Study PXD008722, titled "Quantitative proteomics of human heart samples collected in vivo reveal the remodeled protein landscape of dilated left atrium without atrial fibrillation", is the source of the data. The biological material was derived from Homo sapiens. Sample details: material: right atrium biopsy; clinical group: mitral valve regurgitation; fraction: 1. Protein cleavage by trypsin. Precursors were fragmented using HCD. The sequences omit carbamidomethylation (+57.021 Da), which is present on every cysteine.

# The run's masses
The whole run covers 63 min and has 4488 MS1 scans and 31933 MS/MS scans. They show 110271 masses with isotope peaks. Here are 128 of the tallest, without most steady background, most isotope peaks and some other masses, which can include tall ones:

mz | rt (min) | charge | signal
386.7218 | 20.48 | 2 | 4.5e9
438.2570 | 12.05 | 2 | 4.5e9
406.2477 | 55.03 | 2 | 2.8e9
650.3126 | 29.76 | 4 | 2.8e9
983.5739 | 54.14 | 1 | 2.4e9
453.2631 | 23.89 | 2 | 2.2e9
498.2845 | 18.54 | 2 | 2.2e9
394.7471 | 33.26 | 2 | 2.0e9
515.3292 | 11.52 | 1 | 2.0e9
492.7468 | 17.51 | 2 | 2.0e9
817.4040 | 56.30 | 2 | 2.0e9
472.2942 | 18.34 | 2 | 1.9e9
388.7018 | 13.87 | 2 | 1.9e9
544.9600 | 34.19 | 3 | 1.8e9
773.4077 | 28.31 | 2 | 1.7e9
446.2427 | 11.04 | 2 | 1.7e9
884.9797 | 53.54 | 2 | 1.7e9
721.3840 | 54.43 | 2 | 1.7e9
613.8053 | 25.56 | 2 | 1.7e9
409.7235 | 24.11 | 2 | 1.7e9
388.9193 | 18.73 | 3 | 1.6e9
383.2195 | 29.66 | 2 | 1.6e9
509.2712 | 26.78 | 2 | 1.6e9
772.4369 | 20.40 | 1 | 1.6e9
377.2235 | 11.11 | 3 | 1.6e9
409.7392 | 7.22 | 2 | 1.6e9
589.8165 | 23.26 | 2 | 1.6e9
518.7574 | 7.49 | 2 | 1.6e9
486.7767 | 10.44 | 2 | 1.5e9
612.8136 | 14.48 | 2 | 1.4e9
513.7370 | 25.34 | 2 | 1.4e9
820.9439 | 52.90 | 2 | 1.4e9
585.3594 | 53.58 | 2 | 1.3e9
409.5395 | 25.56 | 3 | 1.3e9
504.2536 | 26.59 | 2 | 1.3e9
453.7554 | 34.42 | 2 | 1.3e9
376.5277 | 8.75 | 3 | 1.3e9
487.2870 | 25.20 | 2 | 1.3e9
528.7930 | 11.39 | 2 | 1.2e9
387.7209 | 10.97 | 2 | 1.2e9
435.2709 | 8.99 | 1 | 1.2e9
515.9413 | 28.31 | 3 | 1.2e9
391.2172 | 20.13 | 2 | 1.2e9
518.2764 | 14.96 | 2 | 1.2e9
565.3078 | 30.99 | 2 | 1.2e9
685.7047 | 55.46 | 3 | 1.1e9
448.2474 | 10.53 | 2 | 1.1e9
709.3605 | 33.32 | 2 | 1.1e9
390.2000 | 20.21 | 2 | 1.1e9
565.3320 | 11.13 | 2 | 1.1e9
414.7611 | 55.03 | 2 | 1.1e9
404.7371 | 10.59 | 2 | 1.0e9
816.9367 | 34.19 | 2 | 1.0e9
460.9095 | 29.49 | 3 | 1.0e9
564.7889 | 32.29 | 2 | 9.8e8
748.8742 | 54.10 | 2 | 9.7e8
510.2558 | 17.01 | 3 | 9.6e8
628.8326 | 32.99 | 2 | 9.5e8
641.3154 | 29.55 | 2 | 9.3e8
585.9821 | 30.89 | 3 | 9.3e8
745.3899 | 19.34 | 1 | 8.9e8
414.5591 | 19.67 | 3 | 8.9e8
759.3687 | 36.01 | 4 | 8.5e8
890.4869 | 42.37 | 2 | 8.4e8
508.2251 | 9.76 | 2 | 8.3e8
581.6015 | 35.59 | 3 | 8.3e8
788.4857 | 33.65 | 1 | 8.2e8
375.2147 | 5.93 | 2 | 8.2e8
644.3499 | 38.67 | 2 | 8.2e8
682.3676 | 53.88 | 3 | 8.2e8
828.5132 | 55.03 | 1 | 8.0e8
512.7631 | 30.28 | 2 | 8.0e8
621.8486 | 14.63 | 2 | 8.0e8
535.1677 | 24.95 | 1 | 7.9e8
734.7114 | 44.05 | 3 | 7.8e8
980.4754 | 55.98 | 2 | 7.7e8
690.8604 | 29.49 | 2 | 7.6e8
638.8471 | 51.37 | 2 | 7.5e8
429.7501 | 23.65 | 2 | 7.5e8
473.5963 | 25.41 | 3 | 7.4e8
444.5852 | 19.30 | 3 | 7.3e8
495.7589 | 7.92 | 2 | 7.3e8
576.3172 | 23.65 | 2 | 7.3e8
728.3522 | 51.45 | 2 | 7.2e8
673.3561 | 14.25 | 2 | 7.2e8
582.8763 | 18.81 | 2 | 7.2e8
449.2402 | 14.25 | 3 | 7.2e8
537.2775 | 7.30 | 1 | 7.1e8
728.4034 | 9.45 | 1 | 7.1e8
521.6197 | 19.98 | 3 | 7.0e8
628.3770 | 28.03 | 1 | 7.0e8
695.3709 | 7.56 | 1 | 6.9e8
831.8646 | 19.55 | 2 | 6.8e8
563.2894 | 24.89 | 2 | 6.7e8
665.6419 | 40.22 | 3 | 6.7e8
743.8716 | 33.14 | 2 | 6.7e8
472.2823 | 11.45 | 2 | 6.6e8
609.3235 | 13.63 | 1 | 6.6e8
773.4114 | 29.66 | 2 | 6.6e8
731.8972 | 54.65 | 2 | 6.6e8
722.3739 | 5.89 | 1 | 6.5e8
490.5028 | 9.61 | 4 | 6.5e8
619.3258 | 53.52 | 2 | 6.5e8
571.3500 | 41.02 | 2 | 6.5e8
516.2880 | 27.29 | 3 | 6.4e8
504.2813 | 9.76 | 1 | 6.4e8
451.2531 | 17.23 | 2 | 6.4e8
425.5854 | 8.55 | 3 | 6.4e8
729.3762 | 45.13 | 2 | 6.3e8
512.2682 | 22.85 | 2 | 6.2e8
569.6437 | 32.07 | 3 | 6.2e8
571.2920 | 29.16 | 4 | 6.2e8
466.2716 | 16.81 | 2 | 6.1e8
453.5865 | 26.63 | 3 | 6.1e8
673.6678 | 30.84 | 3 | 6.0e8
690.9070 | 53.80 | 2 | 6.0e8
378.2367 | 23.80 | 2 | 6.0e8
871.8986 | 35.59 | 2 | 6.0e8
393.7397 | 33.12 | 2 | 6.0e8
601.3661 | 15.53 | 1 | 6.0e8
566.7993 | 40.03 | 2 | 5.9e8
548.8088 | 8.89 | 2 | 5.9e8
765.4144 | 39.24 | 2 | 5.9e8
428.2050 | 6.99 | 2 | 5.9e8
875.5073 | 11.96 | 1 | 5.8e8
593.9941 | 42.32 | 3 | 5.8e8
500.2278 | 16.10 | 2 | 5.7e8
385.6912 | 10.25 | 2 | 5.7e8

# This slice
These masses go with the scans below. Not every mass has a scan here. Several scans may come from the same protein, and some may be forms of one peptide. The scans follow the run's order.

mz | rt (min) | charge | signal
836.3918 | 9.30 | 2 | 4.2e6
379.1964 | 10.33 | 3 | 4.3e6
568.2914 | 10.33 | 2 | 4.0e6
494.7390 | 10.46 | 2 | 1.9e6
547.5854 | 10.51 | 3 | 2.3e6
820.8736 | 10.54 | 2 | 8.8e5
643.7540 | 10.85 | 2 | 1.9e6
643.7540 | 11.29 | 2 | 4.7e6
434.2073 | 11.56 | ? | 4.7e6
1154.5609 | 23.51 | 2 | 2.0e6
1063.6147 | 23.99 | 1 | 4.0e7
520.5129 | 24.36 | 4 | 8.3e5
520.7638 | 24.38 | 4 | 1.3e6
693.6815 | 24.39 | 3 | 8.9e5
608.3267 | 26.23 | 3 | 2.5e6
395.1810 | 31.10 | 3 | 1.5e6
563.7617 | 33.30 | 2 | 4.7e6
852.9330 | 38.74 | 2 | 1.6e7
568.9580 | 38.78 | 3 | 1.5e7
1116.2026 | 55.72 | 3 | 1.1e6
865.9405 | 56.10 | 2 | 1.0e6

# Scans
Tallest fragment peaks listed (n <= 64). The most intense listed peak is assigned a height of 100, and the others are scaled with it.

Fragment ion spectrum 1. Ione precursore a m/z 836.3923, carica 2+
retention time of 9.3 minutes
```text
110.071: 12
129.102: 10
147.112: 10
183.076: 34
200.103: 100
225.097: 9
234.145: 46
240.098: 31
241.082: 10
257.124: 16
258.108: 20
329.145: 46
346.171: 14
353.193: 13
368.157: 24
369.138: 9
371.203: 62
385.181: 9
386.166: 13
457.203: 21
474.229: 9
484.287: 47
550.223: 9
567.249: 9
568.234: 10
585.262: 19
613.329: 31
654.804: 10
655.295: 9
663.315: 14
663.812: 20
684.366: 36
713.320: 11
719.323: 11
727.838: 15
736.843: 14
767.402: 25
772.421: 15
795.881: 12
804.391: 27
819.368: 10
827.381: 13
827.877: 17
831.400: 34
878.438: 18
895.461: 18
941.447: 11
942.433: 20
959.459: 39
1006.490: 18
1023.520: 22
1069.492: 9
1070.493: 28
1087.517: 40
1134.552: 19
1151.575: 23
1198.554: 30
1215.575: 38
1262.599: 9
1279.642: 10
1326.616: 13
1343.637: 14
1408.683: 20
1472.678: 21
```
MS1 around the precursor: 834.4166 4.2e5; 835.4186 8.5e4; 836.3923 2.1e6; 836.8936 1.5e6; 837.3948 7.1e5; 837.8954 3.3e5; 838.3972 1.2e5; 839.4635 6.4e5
Assignments: 147.112 = y_1, 234.145 = y_2, 371.203 = y_3, 484.287 = y_4, 613.329 = y_5, 684.366 = y_6, 831.400 = y_7, 959.459 = y_8, 1087.517 = y_9, 1215.575 = y_10, 1343.637 = y_11, 1472.678 = y_12, 736.843 = y_12²⁺, 200.103 = b_2, 329.145 = b_3, 457.203 = b_4, 585.262 = b_5, 713.320 = b_6, 129.102 = y_1-H2O, 353.193 = y_3-H2O, 767.402 = y_7-CH4SO, 895.461 = y_8-CH4SO, 941.447 = y_8-H2O, 942.433 = y_8-NH3, 1023.520 = y_9-CH4SO, 1070.493 = y_9-NH3, 1151.575 = y_10-CH4SO, 1198.554 = y_10-NH3, 1279.642 = y_11-CH4SO, 1326.616 = y_11-NH3, 663.315 = y_11-H2O²⁺, 663.812 = y_11-NH3²⁺, 1408.683 = y_12-CH4SO, 727.838 = y_12-H2O²⁺, 183.076 = b_2-NH3, 567.249 = b_5-H2O, 568.234 = b_5-NH3, 804.391 = precursor-CH4SO²⁺, 827.381 = precursor-H2O²⁺, 827.877 = precursor-NH3²⁺, 225.097 = internal HS, 240.098 = internal QE-H2O, 257.124 = internal QQ, 258.108 = internal QE, 368.157 = internal QEQ-H2O, 385.181 = internal QQQ, 386.166 = internal QEQ, 110.071 = H immonium
Proposed peptide: AQEQQQQM(ox)AELHSK (0.99)
From: Ribosome-binding protein 1 (RRBP1, Q9P2E9)

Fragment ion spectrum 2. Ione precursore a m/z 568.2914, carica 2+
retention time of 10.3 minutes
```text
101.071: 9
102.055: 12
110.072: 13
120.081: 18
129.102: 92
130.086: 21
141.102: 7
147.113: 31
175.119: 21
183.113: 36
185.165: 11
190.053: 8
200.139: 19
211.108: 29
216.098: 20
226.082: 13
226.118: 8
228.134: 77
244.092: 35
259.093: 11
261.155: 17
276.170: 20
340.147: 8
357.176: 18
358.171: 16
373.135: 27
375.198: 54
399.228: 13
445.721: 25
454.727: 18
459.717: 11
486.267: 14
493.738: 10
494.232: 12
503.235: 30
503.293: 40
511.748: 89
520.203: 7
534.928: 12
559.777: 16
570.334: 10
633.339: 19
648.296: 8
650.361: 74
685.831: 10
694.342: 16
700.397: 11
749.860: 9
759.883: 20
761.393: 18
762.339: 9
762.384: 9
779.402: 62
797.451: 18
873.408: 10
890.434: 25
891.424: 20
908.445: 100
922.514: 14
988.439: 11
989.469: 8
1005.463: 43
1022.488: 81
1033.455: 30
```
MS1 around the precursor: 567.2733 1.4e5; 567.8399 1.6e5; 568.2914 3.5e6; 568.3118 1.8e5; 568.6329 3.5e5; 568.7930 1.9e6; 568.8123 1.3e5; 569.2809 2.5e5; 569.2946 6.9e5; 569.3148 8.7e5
Assignments: 147.113 = y_1, 261.155 = y_2, 375.198 = y_3, 503.293 = y_4, 650.361 = y_5, 779.402 = y_6, 908.445 = y_7, 454.727 = y_7²⁺, 1022.488 = y_8, 511.748 = y_8²⁺, 228.134 = b_2, 357.176 = b_3, 989.469 = b_8, 129.102 = y_1-H2O, 130.086 = y_1-NH3, 358.171 = y_3-NH3, 486.267 = y_4-NH3, 633.339 = y_5-NH3, 762.384 = y_6-NH3, 890.434 = y_7-H2O, 891.424 = y_7-NH3, 445.721 = y_7-H2O²⁺, 1005.463 = y_8-NH3, 503.235 = y_8-NH3²⁺, 211.108 = b_2-NH3, 340.147 = b_3-NH3, 200.139 = a_2, 559.777 = precursor-NH3²⁺, 216.098 = internal NE-CO, 226.082 = internal NE-H2O, 244.092 = internal NE, 259.093 = internal EE, 276.170 = internal FK, 373.135 = internal NEE, 520.203 = internal NEEF, 102.055 = E immonium, 120.081 = F immonium
Proposed peptide: INEEFKNNK (0.99)
From: Complex III assembly factor LYRM7 (LYRM7, Q5U5X0)

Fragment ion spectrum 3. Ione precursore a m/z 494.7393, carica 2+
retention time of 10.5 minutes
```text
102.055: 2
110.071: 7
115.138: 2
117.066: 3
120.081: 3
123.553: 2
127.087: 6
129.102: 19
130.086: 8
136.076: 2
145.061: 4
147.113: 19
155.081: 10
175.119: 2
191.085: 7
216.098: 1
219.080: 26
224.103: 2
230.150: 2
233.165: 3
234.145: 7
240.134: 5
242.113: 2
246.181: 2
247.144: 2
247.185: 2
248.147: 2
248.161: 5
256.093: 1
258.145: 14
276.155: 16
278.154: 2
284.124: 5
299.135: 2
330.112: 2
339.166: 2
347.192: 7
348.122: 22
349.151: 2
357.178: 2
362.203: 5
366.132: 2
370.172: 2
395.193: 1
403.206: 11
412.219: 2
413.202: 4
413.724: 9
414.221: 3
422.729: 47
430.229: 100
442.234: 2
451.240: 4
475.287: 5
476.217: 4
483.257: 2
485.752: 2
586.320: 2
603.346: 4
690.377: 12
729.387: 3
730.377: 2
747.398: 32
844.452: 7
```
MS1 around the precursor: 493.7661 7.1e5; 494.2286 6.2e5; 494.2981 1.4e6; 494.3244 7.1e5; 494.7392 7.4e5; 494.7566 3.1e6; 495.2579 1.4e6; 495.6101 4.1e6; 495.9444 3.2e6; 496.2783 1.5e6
Assignments: 147.113 = y_1, 278.154 = y_2, 129.102 = y_1-H2O, 130.086 = y_1-NH3, 110.071 = H immonium
Proposed peptide: HQCITAMK (0.50) / TREYYEK (0.05) / something else (0.45)
From: Nuclear pore complex protein Nup98-Nup96 (NUP98, P52948), if the peptide is right
Likely also present: SGPGSQLNTK (2+, m/z 494.76): 145.061 = b_2, 242.113 = b_3, 248.161 = y_2, 299.135 = b_4, 362.203 = y_3, 475.287 = y_4, 603.346 = y_5, 690.377 = y_6, 747.398 = y_7, 844.452 = y_8

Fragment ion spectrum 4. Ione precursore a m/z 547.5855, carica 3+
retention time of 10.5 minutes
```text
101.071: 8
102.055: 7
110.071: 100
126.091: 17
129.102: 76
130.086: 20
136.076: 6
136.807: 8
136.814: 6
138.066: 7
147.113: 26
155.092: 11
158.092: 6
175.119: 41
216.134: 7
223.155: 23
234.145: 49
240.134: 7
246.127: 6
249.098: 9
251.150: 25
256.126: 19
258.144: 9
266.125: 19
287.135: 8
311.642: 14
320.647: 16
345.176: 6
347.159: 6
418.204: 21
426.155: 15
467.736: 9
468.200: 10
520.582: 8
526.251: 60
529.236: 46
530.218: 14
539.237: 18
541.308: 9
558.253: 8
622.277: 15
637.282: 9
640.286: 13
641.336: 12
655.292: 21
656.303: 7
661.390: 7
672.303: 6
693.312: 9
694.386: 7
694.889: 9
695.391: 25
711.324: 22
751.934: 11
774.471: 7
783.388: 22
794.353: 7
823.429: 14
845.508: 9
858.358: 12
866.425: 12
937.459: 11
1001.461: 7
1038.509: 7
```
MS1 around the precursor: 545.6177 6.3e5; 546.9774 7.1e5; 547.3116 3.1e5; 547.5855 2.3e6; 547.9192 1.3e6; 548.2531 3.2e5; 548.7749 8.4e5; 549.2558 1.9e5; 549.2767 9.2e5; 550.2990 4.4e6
Assignments: 147.113 = y_1, 234.145 = y_2, 526.251 = y_4, 655.292 = y_5, 783.388 = y_6, 1001.461 = y_8, 266.125 = b_2, 426.155 = b_3, 539.237 = b_4, 640.286 = b_5, 320.647 = b_5²⁺, 711.324 = b_6, 858.358 = b_7, 558.253 = b_9²⁺, 129.102 = y_1-H2O, 130.086 = y_1-NH3, 216.134 = y_2-H2O, 345.176 = y_3-H2O, 637.282 = y_5-H2O, 866.425 = y_7-CH4SO, 937.459 = y_8-CH4SO, 1038.509 = y_9-CH4SO, 249.098 = b_2-NH3, 622.277 = b_5-H2O, 311.642 = b_5-H2O²⁺, 693.312 = b_6-H2O, 347.159 = b_6-H2O²⁺, 240.134 = internal KE-H2O, 258.144 = internal KE, 101.071 = Q immonium, 102.055 = E immonium, 110.071 = H immonium, 136.076 = Y immonium
Proposed peptide: HQCITAM(ox)KEYESK (0.99)
From: Nuclear pore complex protein Nup98-Nup96 (NUP98, P52948)

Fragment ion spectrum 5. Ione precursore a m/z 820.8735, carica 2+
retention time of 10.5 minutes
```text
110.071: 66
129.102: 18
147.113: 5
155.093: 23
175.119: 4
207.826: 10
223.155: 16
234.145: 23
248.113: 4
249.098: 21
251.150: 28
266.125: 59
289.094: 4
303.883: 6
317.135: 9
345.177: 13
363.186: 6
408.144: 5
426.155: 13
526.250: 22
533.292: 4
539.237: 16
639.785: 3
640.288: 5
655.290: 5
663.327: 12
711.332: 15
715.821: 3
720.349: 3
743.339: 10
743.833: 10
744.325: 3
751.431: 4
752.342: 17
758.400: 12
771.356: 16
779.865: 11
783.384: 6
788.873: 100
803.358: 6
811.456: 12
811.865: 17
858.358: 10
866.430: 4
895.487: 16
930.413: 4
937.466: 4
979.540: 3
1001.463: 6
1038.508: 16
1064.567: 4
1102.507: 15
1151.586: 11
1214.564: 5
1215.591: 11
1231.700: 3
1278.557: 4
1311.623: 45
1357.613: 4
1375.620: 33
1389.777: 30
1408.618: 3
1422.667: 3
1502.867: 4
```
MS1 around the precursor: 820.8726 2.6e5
Same neutral mass as scan 4, in a different charge state and at about the same time. The peaks in common include that scan's b_5, b_7, y_1, y_2, y_4, y_5, y_6 and y_8.
Assignments: 147.113 = y_1, 234.145 = y_2, 363.186 = y_3, 526.250 = y_4, 655.290 = y_5, 783.384 = y_6, 1001.463 = y_8, 1102.507 = y_9, 1215.591 = y_10, 1375.620 = y_11, 752.342 = y_12²⁺, 266.125 = b_2, 426.155 = b_3, 539.237 = b_4, 640.288 = b_5, 858.358 = b_7, 1278.557 = b_10, 639.785 = b_10²⁺, 129.102 = y_1-H2O, 345.177 = y_3-H2O, 866.430 = y_7-CH4SO, 937.466 = y_8-CH4SO, 1038.508 = y_9-CH4SO, 1151.586 = y_10-CH4SO, 1311.623 = y_11-CH4SO, 1357.613 = y_11-H2O, 720.349 = y_12-CH4SO²⁺, 743.339 = y_12-H2O²⁺, 743.833 = y_12-NH3²⁺, 248.113 = b_2-H2O, 249.098 = b_2-NH3, 408.144 = b_3-H2O, 1214.564 = b_10-CH4SO, 788.873 = precursor-CH4SO²⁺, 811.865 = precursor-H2O²⁺, 289.094 = internal QC, 110.071 = H immonium
Proposed peptide: HQCITAM(ox)KEYESK (0.99)
From: Nuclear pore complex protein Nup98-Nup96 (NUP98, P52948)

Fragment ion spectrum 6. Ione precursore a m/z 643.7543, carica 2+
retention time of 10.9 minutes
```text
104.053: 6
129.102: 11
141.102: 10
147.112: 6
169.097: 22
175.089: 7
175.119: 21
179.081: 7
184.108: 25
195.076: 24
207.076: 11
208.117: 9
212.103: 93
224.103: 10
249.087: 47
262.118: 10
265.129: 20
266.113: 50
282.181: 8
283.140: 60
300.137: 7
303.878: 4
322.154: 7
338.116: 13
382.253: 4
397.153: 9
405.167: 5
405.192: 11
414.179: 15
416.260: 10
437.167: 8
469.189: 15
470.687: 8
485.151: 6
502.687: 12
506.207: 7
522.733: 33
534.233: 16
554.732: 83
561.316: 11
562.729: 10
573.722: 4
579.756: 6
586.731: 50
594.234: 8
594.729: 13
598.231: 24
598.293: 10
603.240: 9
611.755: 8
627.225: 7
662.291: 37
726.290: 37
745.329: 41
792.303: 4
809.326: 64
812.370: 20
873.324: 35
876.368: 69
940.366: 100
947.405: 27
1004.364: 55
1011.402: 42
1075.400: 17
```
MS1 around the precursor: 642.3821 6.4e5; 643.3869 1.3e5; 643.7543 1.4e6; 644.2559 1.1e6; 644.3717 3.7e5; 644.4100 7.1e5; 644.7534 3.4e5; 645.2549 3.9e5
Assignments: 175.119 = y_1, 469.189 = y_3, 598.231 = y_4, 726.290 = y_5, 873.324 = y_6, 437.167 = y_6²⁺, 1004.364 = y_7, 502.687 = y_7²⁺, 1075.400 = y_8, 586.731 = y_9²⁺, 212.103 = b_2, 283.140 = b_3, 414.179 = b_4, 809.326 = y_6-CH4SO, 405.167 = y_6-CH4SO²⁺, 940.366 = y_7-CH4SO, 470.687 = y_7-CH4SO²⁺, 1011.402 = y_8-CH4SO, 554.732 = y_9-CH4SO²⁺, 195.076 = b_2-NH3, 265.129 = b_3-H2O, 266.113 = b_3-NH3, 397.153 = b_4-NH3, 184.108 = a_2, 611.755 = precursor-CH4SO²⁺, 141.102 = internal PA-CO, 169.097 = internal PA, 300.137 = internal PAM, 104.053 = M immonium
Proposed peptide: NPAMM(ox)QEMM(diox)R (0.50) / NPAMM(ox)QEM(diox)MR (0.40)
From: Ubiquilin-4 (UBQLN4, Q9NRR5) (or a close relative)

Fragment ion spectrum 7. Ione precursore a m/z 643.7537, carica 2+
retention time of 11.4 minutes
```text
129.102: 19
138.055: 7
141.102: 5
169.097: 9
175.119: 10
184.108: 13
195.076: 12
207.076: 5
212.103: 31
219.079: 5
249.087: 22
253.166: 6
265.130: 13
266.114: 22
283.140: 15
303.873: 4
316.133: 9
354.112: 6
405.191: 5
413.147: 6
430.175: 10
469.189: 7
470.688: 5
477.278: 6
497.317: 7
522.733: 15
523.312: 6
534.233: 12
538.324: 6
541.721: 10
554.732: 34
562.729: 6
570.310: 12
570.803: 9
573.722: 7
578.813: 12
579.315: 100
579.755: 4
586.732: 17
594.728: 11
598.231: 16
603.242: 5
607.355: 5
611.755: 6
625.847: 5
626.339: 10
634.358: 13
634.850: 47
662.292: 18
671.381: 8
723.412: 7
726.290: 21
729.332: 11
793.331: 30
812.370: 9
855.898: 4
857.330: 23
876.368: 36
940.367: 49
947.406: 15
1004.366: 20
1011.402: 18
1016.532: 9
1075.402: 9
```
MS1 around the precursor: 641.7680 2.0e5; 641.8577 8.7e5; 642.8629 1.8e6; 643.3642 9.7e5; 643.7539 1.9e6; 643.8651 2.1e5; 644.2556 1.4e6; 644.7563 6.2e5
Assignments: 175.119 = y_1, 469.189 = y_3, 598.231 = y_4, 726.290 = y_5, 857.330 = y_6, 1004.366 = y_7, 1075.402 = y_8, 586.732 = y_9²⁺, 212.103 = b_2, 283.140 = b_3, 430.175 = b_4, 940.367 = y_7-CH4SO, 1011.402 = y_8-CH4SO, 554.732 = y_9-CH4SO²⁺, 195.076 = b_2-NH3, 265.130 = b_3-H2O, 266.114 = b_3-NH3, 413.147 = b_4-NH3, 184.108 = a_2, 611.755 = precursor-CH4SO²⁺, 316.133 = internal PAM(ox)
Proposed peptide: NPAM(ox)MQEMM(diox)R (0.50) / NPAM(ox)MQEM(diox)MR (0.40)
From: Ubiquilin-4 (UBQLN4, Q9NRR5) (or a close relative)

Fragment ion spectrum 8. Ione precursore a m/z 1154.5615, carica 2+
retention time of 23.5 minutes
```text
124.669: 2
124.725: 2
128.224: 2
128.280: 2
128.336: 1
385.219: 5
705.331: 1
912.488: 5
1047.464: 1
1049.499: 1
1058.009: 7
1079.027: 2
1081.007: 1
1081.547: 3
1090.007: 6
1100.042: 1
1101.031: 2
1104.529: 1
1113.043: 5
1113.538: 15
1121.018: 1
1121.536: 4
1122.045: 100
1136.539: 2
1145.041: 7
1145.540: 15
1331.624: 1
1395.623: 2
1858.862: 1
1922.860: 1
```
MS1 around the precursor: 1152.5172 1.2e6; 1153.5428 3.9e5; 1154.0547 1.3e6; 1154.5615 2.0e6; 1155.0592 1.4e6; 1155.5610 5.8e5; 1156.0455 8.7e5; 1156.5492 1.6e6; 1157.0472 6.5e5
Assignments: 705.331 = y_6, 1395.623 = y_12, 912.488 = b_7, 1081.007 = b_18²⁺, 1331.624 = y_12-CH4SO, 1858.862 = b_15-NH3, 1145.041 = precursor-H2O²⁺, 1145.540 = precursor-NH3²⁺
Proposed peptide: IIREREDEIATM(ox)ECINNGK picked at isotope +1 (0.60) / something else (0.40)
From: 4-trimethylaminobutyraldehyde dehydrogenase (ALDH9A1, P49189), if the peptide is right

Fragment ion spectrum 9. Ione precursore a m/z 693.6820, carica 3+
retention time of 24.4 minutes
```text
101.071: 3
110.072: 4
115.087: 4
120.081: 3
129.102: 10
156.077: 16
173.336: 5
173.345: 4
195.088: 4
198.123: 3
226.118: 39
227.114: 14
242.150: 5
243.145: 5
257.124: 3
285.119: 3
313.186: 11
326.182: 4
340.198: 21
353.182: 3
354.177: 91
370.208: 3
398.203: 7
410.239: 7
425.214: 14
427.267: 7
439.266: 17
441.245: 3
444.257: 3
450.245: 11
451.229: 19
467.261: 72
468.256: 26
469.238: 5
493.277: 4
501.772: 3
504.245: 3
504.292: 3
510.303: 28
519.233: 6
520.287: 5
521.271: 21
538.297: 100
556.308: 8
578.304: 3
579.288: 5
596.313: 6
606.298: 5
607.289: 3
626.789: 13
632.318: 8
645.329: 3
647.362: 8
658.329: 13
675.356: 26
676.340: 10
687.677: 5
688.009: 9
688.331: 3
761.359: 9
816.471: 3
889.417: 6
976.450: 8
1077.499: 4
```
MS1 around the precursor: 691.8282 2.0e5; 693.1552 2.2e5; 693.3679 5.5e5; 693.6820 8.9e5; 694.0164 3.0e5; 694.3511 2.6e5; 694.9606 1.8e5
Assignments: 519.233 = y_4, 632.318 = y_5, 761.359 = y_6, 889.417 = y_7, 976.450 = y_8, 1077.499 = y_9, 504.292 = b_4, 816.471 = b_7, 444.257 = b_8²⁺, 501.772 = b_9²⁺, 687.677 = precursor-H2O³⁺, 688.009 = precursor-NH3³⁺, 101.071 = Q immonium, 120.081 = F immonium
Proposed peptide: FSRLPSKADTSQEICSPR (0.90)
From: Nuclear pore complex protein Nup98-Nup96 (NUP98, P52948)

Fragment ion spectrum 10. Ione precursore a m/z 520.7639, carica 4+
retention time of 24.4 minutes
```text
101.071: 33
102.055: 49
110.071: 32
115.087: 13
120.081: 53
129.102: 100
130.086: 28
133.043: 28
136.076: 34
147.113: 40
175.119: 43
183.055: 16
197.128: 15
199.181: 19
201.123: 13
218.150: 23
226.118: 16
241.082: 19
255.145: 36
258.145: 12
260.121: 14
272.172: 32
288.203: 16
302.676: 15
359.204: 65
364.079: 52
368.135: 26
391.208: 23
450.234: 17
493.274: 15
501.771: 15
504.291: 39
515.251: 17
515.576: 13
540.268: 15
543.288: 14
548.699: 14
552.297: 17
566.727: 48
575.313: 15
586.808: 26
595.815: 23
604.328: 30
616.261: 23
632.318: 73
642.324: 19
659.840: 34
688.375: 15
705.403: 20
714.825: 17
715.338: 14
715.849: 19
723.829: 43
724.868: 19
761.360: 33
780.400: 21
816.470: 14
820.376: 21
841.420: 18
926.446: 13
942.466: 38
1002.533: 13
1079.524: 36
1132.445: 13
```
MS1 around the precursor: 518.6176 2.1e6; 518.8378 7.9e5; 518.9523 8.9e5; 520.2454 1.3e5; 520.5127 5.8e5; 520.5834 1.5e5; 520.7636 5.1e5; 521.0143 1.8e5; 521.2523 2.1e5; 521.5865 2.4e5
Assignments: 175.119 = y_1, 272.172 = y_2, 359.204 = y_3, 260.121 = y_4²⁺, 632.318 = y_5, 761.360 = y_6, 391.208 = b_3, 504.291 = b_4, 688.375 = b_6, 816.470 = b_7, 1002.533 = b_9, 501.771 = b_9²⁺, 552.297 = b_10²⁺, 595.815 = b_11²⁺, 659.840 = b_12²⁺, 255.145 = y_2-NH3, 543.288 = b_10-H2O²⁺, 586.808 = b_11-H2O²⁺, 715.849 = b_13-NH3²⁺, 101.071 = Q immonium, 102.055 = E immonium, 120.081 = F immonium, 133.043 = C(cam) immonium
Proposed peptide: FSRLPSKADTSQEICSPR picked at isotope +1 (0.99)
From: Nuclear pore complex protein Nup98-Nup96 (NUP98, P52948)

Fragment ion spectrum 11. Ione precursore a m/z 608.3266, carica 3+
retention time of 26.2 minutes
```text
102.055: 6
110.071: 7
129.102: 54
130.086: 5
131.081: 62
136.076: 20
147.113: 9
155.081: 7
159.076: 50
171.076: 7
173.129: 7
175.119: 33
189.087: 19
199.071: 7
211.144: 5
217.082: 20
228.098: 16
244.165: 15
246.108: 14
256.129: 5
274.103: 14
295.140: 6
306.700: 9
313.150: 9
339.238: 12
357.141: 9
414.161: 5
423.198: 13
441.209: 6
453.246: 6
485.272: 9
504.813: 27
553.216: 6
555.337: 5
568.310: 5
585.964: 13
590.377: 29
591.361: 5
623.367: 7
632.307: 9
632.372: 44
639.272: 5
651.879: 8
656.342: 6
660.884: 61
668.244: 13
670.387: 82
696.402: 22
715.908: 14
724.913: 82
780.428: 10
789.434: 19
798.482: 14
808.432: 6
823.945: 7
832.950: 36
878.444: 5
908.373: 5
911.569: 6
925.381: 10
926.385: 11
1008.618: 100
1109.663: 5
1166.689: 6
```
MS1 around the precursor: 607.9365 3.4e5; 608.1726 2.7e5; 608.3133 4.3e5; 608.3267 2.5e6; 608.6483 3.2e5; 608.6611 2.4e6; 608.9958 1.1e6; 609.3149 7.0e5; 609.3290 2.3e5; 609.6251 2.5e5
Assignments: 175.119 = y_1, 670.387 = y_6, 798.482 = y_7, 911.569 = y_8, 1008.618 = y_9, 504.813 = y_9²⁺, 1109.663 = y_10, 555.337 = y_10²⁺, 1166.689 = y_11, 632.372 = y_12²⁺, 660.884 = y_13²⁺, 696.402 = y_14²⁺, 724.913 = y_15²⁺, 789.434 = y_16²⁺, 832.950 = y_17²⁺, 159.076 = b_2, 246.108 = b_3, 485.272 = y_4-NH3, 623.367 = y_12-H2O²⁺, 651.879 = y_13-H2O²⁺, 715.908 = y_15-H2O²⁺, 780.428 = y_16-H2O²⁺, 823.945 = y_17-H2O²⁺, 228.098 = b_3-H2O, 357.141 = b_4-H2O, 414.161 = b_5-H2O, 639.272 = b_8-H2O, 131.081 = a_2, 155.081 = internal GP, 189.087 = internal SE-CO, 199.071 = internal SE-H2O, 211.144 = internal PL, 217.082 = internal SE, 256.129 = internal PGT, 274.103 = internal SEG, 313.150 = internal GPGT, 339.238 = internal PLK, 102.055 = E immonium
Proposed peptide: SASEGAGPGTPLKPAVVER (0.99)
From: PGC-1 and ERR-induced regulator in muscle protein 1 (PERM1, Q5SV97)

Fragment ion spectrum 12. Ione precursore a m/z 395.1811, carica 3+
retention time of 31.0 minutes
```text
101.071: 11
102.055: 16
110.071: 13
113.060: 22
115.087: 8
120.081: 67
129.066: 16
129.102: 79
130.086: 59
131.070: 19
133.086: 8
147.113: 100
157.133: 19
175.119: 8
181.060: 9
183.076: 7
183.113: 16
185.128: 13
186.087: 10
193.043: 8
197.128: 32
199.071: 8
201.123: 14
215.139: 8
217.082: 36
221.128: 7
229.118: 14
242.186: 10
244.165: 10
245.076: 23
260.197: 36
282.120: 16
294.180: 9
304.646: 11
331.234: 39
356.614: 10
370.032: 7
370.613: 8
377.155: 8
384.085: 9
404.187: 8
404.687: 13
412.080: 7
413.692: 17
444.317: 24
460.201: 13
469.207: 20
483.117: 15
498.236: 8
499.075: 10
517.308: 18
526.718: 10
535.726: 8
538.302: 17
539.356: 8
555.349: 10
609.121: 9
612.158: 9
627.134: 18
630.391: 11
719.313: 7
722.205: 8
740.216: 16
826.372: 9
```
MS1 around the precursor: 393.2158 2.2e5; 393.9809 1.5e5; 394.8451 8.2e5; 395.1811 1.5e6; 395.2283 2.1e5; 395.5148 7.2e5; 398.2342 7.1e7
Assignments: none made
Proposed peptide: none found

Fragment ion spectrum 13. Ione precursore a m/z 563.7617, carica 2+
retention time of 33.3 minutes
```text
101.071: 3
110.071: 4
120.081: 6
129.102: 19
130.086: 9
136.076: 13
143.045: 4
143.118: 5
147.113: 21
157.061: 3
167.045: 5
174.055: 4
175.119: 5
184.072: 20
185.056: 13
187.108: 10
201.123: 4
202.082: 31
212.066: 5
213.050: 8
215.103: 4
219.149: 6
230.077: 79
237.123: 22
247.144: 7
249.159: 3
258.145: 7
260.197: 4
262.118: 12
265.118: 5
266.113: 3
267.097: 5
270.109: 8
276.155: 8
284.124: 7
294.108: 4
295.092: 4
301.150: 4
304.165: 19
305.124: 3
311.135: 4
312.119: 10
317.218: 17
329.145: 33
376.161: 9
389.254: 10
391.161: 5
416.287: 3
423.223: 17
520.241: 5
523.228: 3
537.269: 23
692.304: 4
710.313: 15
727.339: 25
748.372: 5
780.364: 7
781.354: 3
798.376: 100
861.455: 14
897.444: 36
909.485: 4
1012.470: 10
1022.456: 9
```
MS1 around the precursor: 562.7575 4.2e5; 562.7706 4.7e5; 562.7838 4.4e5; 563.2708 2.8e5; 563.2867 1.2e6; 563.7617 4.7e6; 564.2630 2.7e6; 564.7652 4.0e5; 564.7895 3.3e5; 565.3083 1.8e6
Assignments: 147.113 = y_1, 276.155 = y_2, 423.223 = y_3, 537.269 = y_4, 727.339 = y_5, 798.376 = y_6, 897.444 = y_7, 1012.470 = y_8, 230.077 = b_2, 329.145 = b_3, 129.102 = y_1-H2O, 130.086 = y_1-NH3, 258.145 = y_2-H2O, 520.241 = y_4-NH3, 710.313 = y_5-NH3, 780.364 = y_6-H2O, 781.354 = y_6-NH3, 212.066 = b_2-H2O, 213.050 = b_2-NH3, 311.135 = b_3-H2O, 312.119 = b_3-NH3, 202.082 = a_2, 301.150 = a_3, 187.108 = internal DV-CO, 215.103 = internal DV, 262.118 = internal AW(kyn), 305.124 = internal W(kyn)N, 376.161 = internal AW(kyn)N, 391.161 = internal NFE, 523.228 = internal AW(kyn)NF, 120.081 = F immonium
Proposed peptide: NDVAW(kyn)NFEK (0.90)
From: Glutathione peroxidase 1 (GPX1, P07203)

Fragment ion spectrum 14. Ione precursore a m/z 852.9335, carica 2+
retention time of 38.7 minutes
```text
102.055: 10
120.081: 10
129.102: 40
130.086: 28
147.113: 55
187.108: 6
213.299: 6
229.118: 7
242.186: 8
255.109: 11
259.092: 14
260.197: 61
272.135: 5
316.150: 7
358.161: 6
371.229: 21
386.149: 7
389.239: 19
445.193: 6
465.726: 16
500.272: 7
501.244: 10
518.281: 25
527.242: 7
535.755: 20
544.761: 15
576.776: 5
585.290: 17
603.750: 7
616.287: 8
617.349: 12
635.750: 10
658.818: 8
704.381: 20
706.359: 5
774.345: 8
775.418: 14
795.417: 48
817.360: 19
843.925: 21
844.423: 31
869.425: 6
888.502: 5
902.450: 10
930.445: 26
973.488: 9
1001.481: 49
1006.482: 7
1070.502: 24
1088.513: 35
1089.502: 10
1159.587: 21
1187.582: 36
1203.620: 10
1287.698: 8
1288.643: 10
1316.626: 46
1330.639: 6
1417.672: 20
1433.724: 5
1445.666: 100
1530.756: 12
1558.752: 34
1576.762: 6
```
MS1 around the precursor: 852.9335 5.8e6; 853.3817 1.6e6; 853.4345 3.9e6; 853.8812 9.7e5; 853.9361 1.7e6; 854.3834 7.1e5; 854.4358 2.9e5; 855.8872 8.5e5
Assignments: 147.113 = y_1, 260.197 = y_2, 389.239 = y_3, 518.281 = y_4, 617.349 = y_5, 704.381 = y_6, 775.418 = y_7, 888.502 = y_8, 1203.620 = y_11, 1433.724 = y_13, 795.417 = y_14²⁺, 272.135 = b_2, 616.287 = b_5, 817.360 = b_7, 930.445 = b_8, 465.726 = b_8²⁺, 1001.481 = b_9, 501.244 = b_9²⁺, 1088.513 = b_10, 544.761 = b_10²⁺, 1187.582 = b_11, 1316.626 = b_12, 658.818 = b_12²⁺, 1445.666 = b_13, 1558.752 = b_14, 129.102 = y_1-H2O, 130.086 = y_1-NH3, 242.186 = y_2-H2O, 371.229 = y_3-H2O, 500.272 = y_4-H2O, 255.109 = b_2-NH3, 386.149 = b_3-NH3, 1070.502 = b_10-H2O, 535.755 = b_10-H2O²⁺, 585.290 = b_11-H2O²⁺, 902.450 = a_8, 973.488 = a_9, 1159.587 = a_11, 1417.672 = a_13, 1530.756 = a_14, 843.925 = precursor-H2O²⁺, 844.423 = precursor-NH3²⁺, 187.108 = internal SV, 229.118 = internal VE, 259.092 = internal EE, 316.150 = internal SVE, 358.161 = internal VEE, 445.193 = internal SVEE, 102.055 = E immonium
Proposed peptide: DRMVNSNLASVEELK (0.99)
From: Pyruvate dehydrogenase E1 component subunit alpha, somatic form, mitochondrial (PDHA1, P08559)

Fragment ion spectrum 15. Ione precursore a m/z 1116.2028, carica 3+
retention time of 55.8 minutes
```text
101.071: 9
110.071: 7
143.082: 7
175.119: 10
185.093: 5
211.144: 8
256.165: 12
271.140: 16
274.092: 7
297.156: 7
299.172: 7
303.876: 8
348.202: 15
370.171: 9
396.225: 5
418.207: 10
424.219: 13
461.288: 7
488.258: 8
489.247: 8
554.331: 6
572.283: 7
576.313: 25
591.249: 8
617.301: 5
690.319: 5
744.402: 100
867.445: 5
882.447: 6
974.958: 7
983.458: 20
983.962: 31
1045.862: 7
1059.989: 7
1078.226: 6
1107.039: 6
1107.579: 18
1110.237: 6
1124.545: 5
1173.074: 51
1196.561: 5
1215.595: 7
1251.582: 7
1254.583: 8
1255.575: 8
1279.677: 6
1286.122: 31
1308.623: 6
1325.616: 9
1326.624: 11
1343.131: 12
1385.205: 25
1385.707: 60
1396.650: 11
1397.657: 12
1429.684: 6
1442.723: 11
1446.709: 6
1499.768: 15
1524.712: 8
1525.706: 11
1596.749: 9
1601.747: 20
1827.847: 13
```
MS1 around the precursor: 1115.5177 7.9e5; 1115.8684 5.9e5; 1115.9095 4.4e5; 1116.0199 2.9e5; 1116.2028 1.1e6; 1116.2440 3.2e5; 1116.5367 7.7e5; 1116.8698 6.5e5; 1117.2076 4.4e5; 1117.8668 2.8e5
Assignments: 175.119 = y_1, 744.402 = y_6, 1446.709 = y_12, 1124.545 = y_19²⁺, 1173.074 = y_20²⁺, 1286.122 = y_22²⁺, 1429.684 = y_25²⁺, 143.082 = b_2, 271.140 = b_3, 418.207 = b_4, 489.247 = b_5, 1196.561 = b_12, 572.283 = b_6-H2O, 101.071 = Q immonium, 110.071 = H immonium
Proposed peptide: AAQFATADPEPPLEELGYHIYSSDPPFEVR (0.90)
From: Pyruvate dehydrogenase E1 component subunit alpha, somatic form, mitochondrial (PDHA1, P08559)

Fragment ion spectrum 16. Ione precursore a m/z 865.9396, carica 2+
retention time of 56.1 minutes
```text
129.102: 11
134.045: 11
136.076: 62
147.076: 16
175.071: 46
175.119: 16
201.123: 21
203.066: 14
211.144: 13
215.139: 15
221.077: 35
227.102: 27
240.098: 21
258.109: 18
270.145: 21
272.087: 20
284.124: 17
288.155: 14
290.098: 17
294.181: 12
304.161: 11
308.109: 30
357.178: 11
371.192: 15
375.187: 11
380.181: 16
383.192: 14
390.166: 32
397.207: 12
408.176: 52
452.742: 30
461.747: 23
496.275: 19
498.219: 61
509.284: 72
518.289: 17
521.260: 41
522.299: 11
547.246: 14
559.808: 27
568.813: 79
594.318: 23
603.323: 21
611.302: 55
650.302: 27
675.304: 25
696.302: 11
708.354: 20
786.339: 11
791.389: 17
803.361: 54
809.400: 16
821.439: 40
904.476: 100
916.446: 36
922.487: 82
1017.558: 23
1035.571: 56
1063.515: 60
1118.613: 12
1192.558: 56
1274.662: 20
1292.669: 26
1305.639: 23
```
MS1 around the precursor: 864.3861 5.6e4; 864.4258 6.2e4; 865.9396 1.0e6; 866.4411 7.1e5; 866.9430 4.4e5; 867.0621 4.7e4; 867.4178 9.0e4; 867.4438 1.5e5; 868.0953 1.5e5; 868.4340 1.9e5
Assignments: 134.045 = y_1, 221.077 = y_2, 308.109 = y_3, 696.302 = y_7, 211.144 = b_2, 397.207 = b_4, 496.275 = b_5, 611.302 = b_6, 708.354 = b_7, 821.439 = b_8, 922.487 = b_9, 1035.571 = b_10, 203.066 = y_2-H2O, 290.098 = y_3-H2O, 904.476 = b_9-H2O, 1017.558 = b_10-H2O, 1118.613 = b_11-H2O, 1292.669 = b_13-H2O, 270.145 = internal SSL-H2O, 284.124 = internal PAD, 288.155 = internal SSL, 375.187 = internal SSLS, 383.192 = internal PADV, 498.219 = internal PADVD
Proposed peptide: IPADVDPLTITSSLSSD (0.99)
From: Alpha-crystallin B chain (CRYAB, P02511)

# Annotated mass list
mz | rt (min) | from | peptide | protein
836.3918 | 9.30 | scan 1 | AQEQQQQM(ox)AELHSK | RRBP1
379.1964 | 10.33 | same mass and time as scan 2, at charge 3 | INEEFKNNK | LYRM7
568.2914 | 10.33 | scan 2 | INEEFKNNK | LYRM7
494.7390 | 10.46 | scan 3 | HQCITAMK (only a guess) | NUP98, if the peptide is right
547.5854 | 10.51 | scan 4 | HQCITAM(ox)KEYESK | NUP98
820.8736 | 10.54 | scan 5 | HQCITAM(ox)KEYESK | NUP98
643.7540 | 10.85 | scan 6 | NPAMM(ox)QEMM(diox)R (site uncertain) | UBQLN4 (or a close relative)
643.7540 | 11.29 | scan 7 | NPAM(ox)MQEMM(diox)R (site uncertain) | UBQLN4 (or a close relative)
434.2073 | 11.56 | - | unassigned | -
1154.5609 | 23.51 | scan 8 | IIREREDEIATM(ox)ECINNGK picked at isotope +1 (uncertain) | ALDH9A1, if the peptide is right
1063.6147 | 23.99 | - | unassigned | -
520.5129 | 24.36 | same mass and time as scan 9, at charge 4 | FSRLPSKADTSQEICSPR | NUP98
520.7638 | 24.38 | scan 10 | FSRLPSKADTSQEICSPR picked at isotope +1 | NUP98
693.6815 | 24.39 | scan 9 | FSRLPSKADTSQEICSPR | NUP98
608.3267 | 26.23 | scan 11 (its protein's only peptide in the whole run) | SASEGAGPGTPLKPAVVER | PERM1 (rests on one peptide)
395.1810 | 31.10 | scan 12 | unassigned | -
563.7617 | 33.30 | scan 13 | NDVAW(kyn)NFEK | GPX1
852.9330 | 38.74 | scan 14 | DRMVNSNLASVEELK | PDHA1
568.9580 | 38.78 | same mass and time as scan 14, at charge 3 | DRMVNSNLASVEELK | PDHA1
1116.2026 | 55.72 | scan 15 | AAQFATADPEPPLEELGYHIYSSDPPFEVR | PDHA1
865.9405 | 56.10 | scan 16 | IPADVDPLTITSSLSSD | CRYAB

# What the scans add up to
- Scans 4, 5, 9 and 10: 2 peptides of Nuclear pore complex protein Nup98-Nup96 (NUP98, P52948). These scans cover residues 186-198 and 1013-1030 of its 1817 residues. Scan 3 may belong here too.
- Scans 14 and 15: 2 peptides of Pyruvate dehydrogenase E1 component subunit alpha, somatic form, mitochondrial (PDHA1, P08559). These scans cover residues 322-336 and 349-378 of its 390 residues.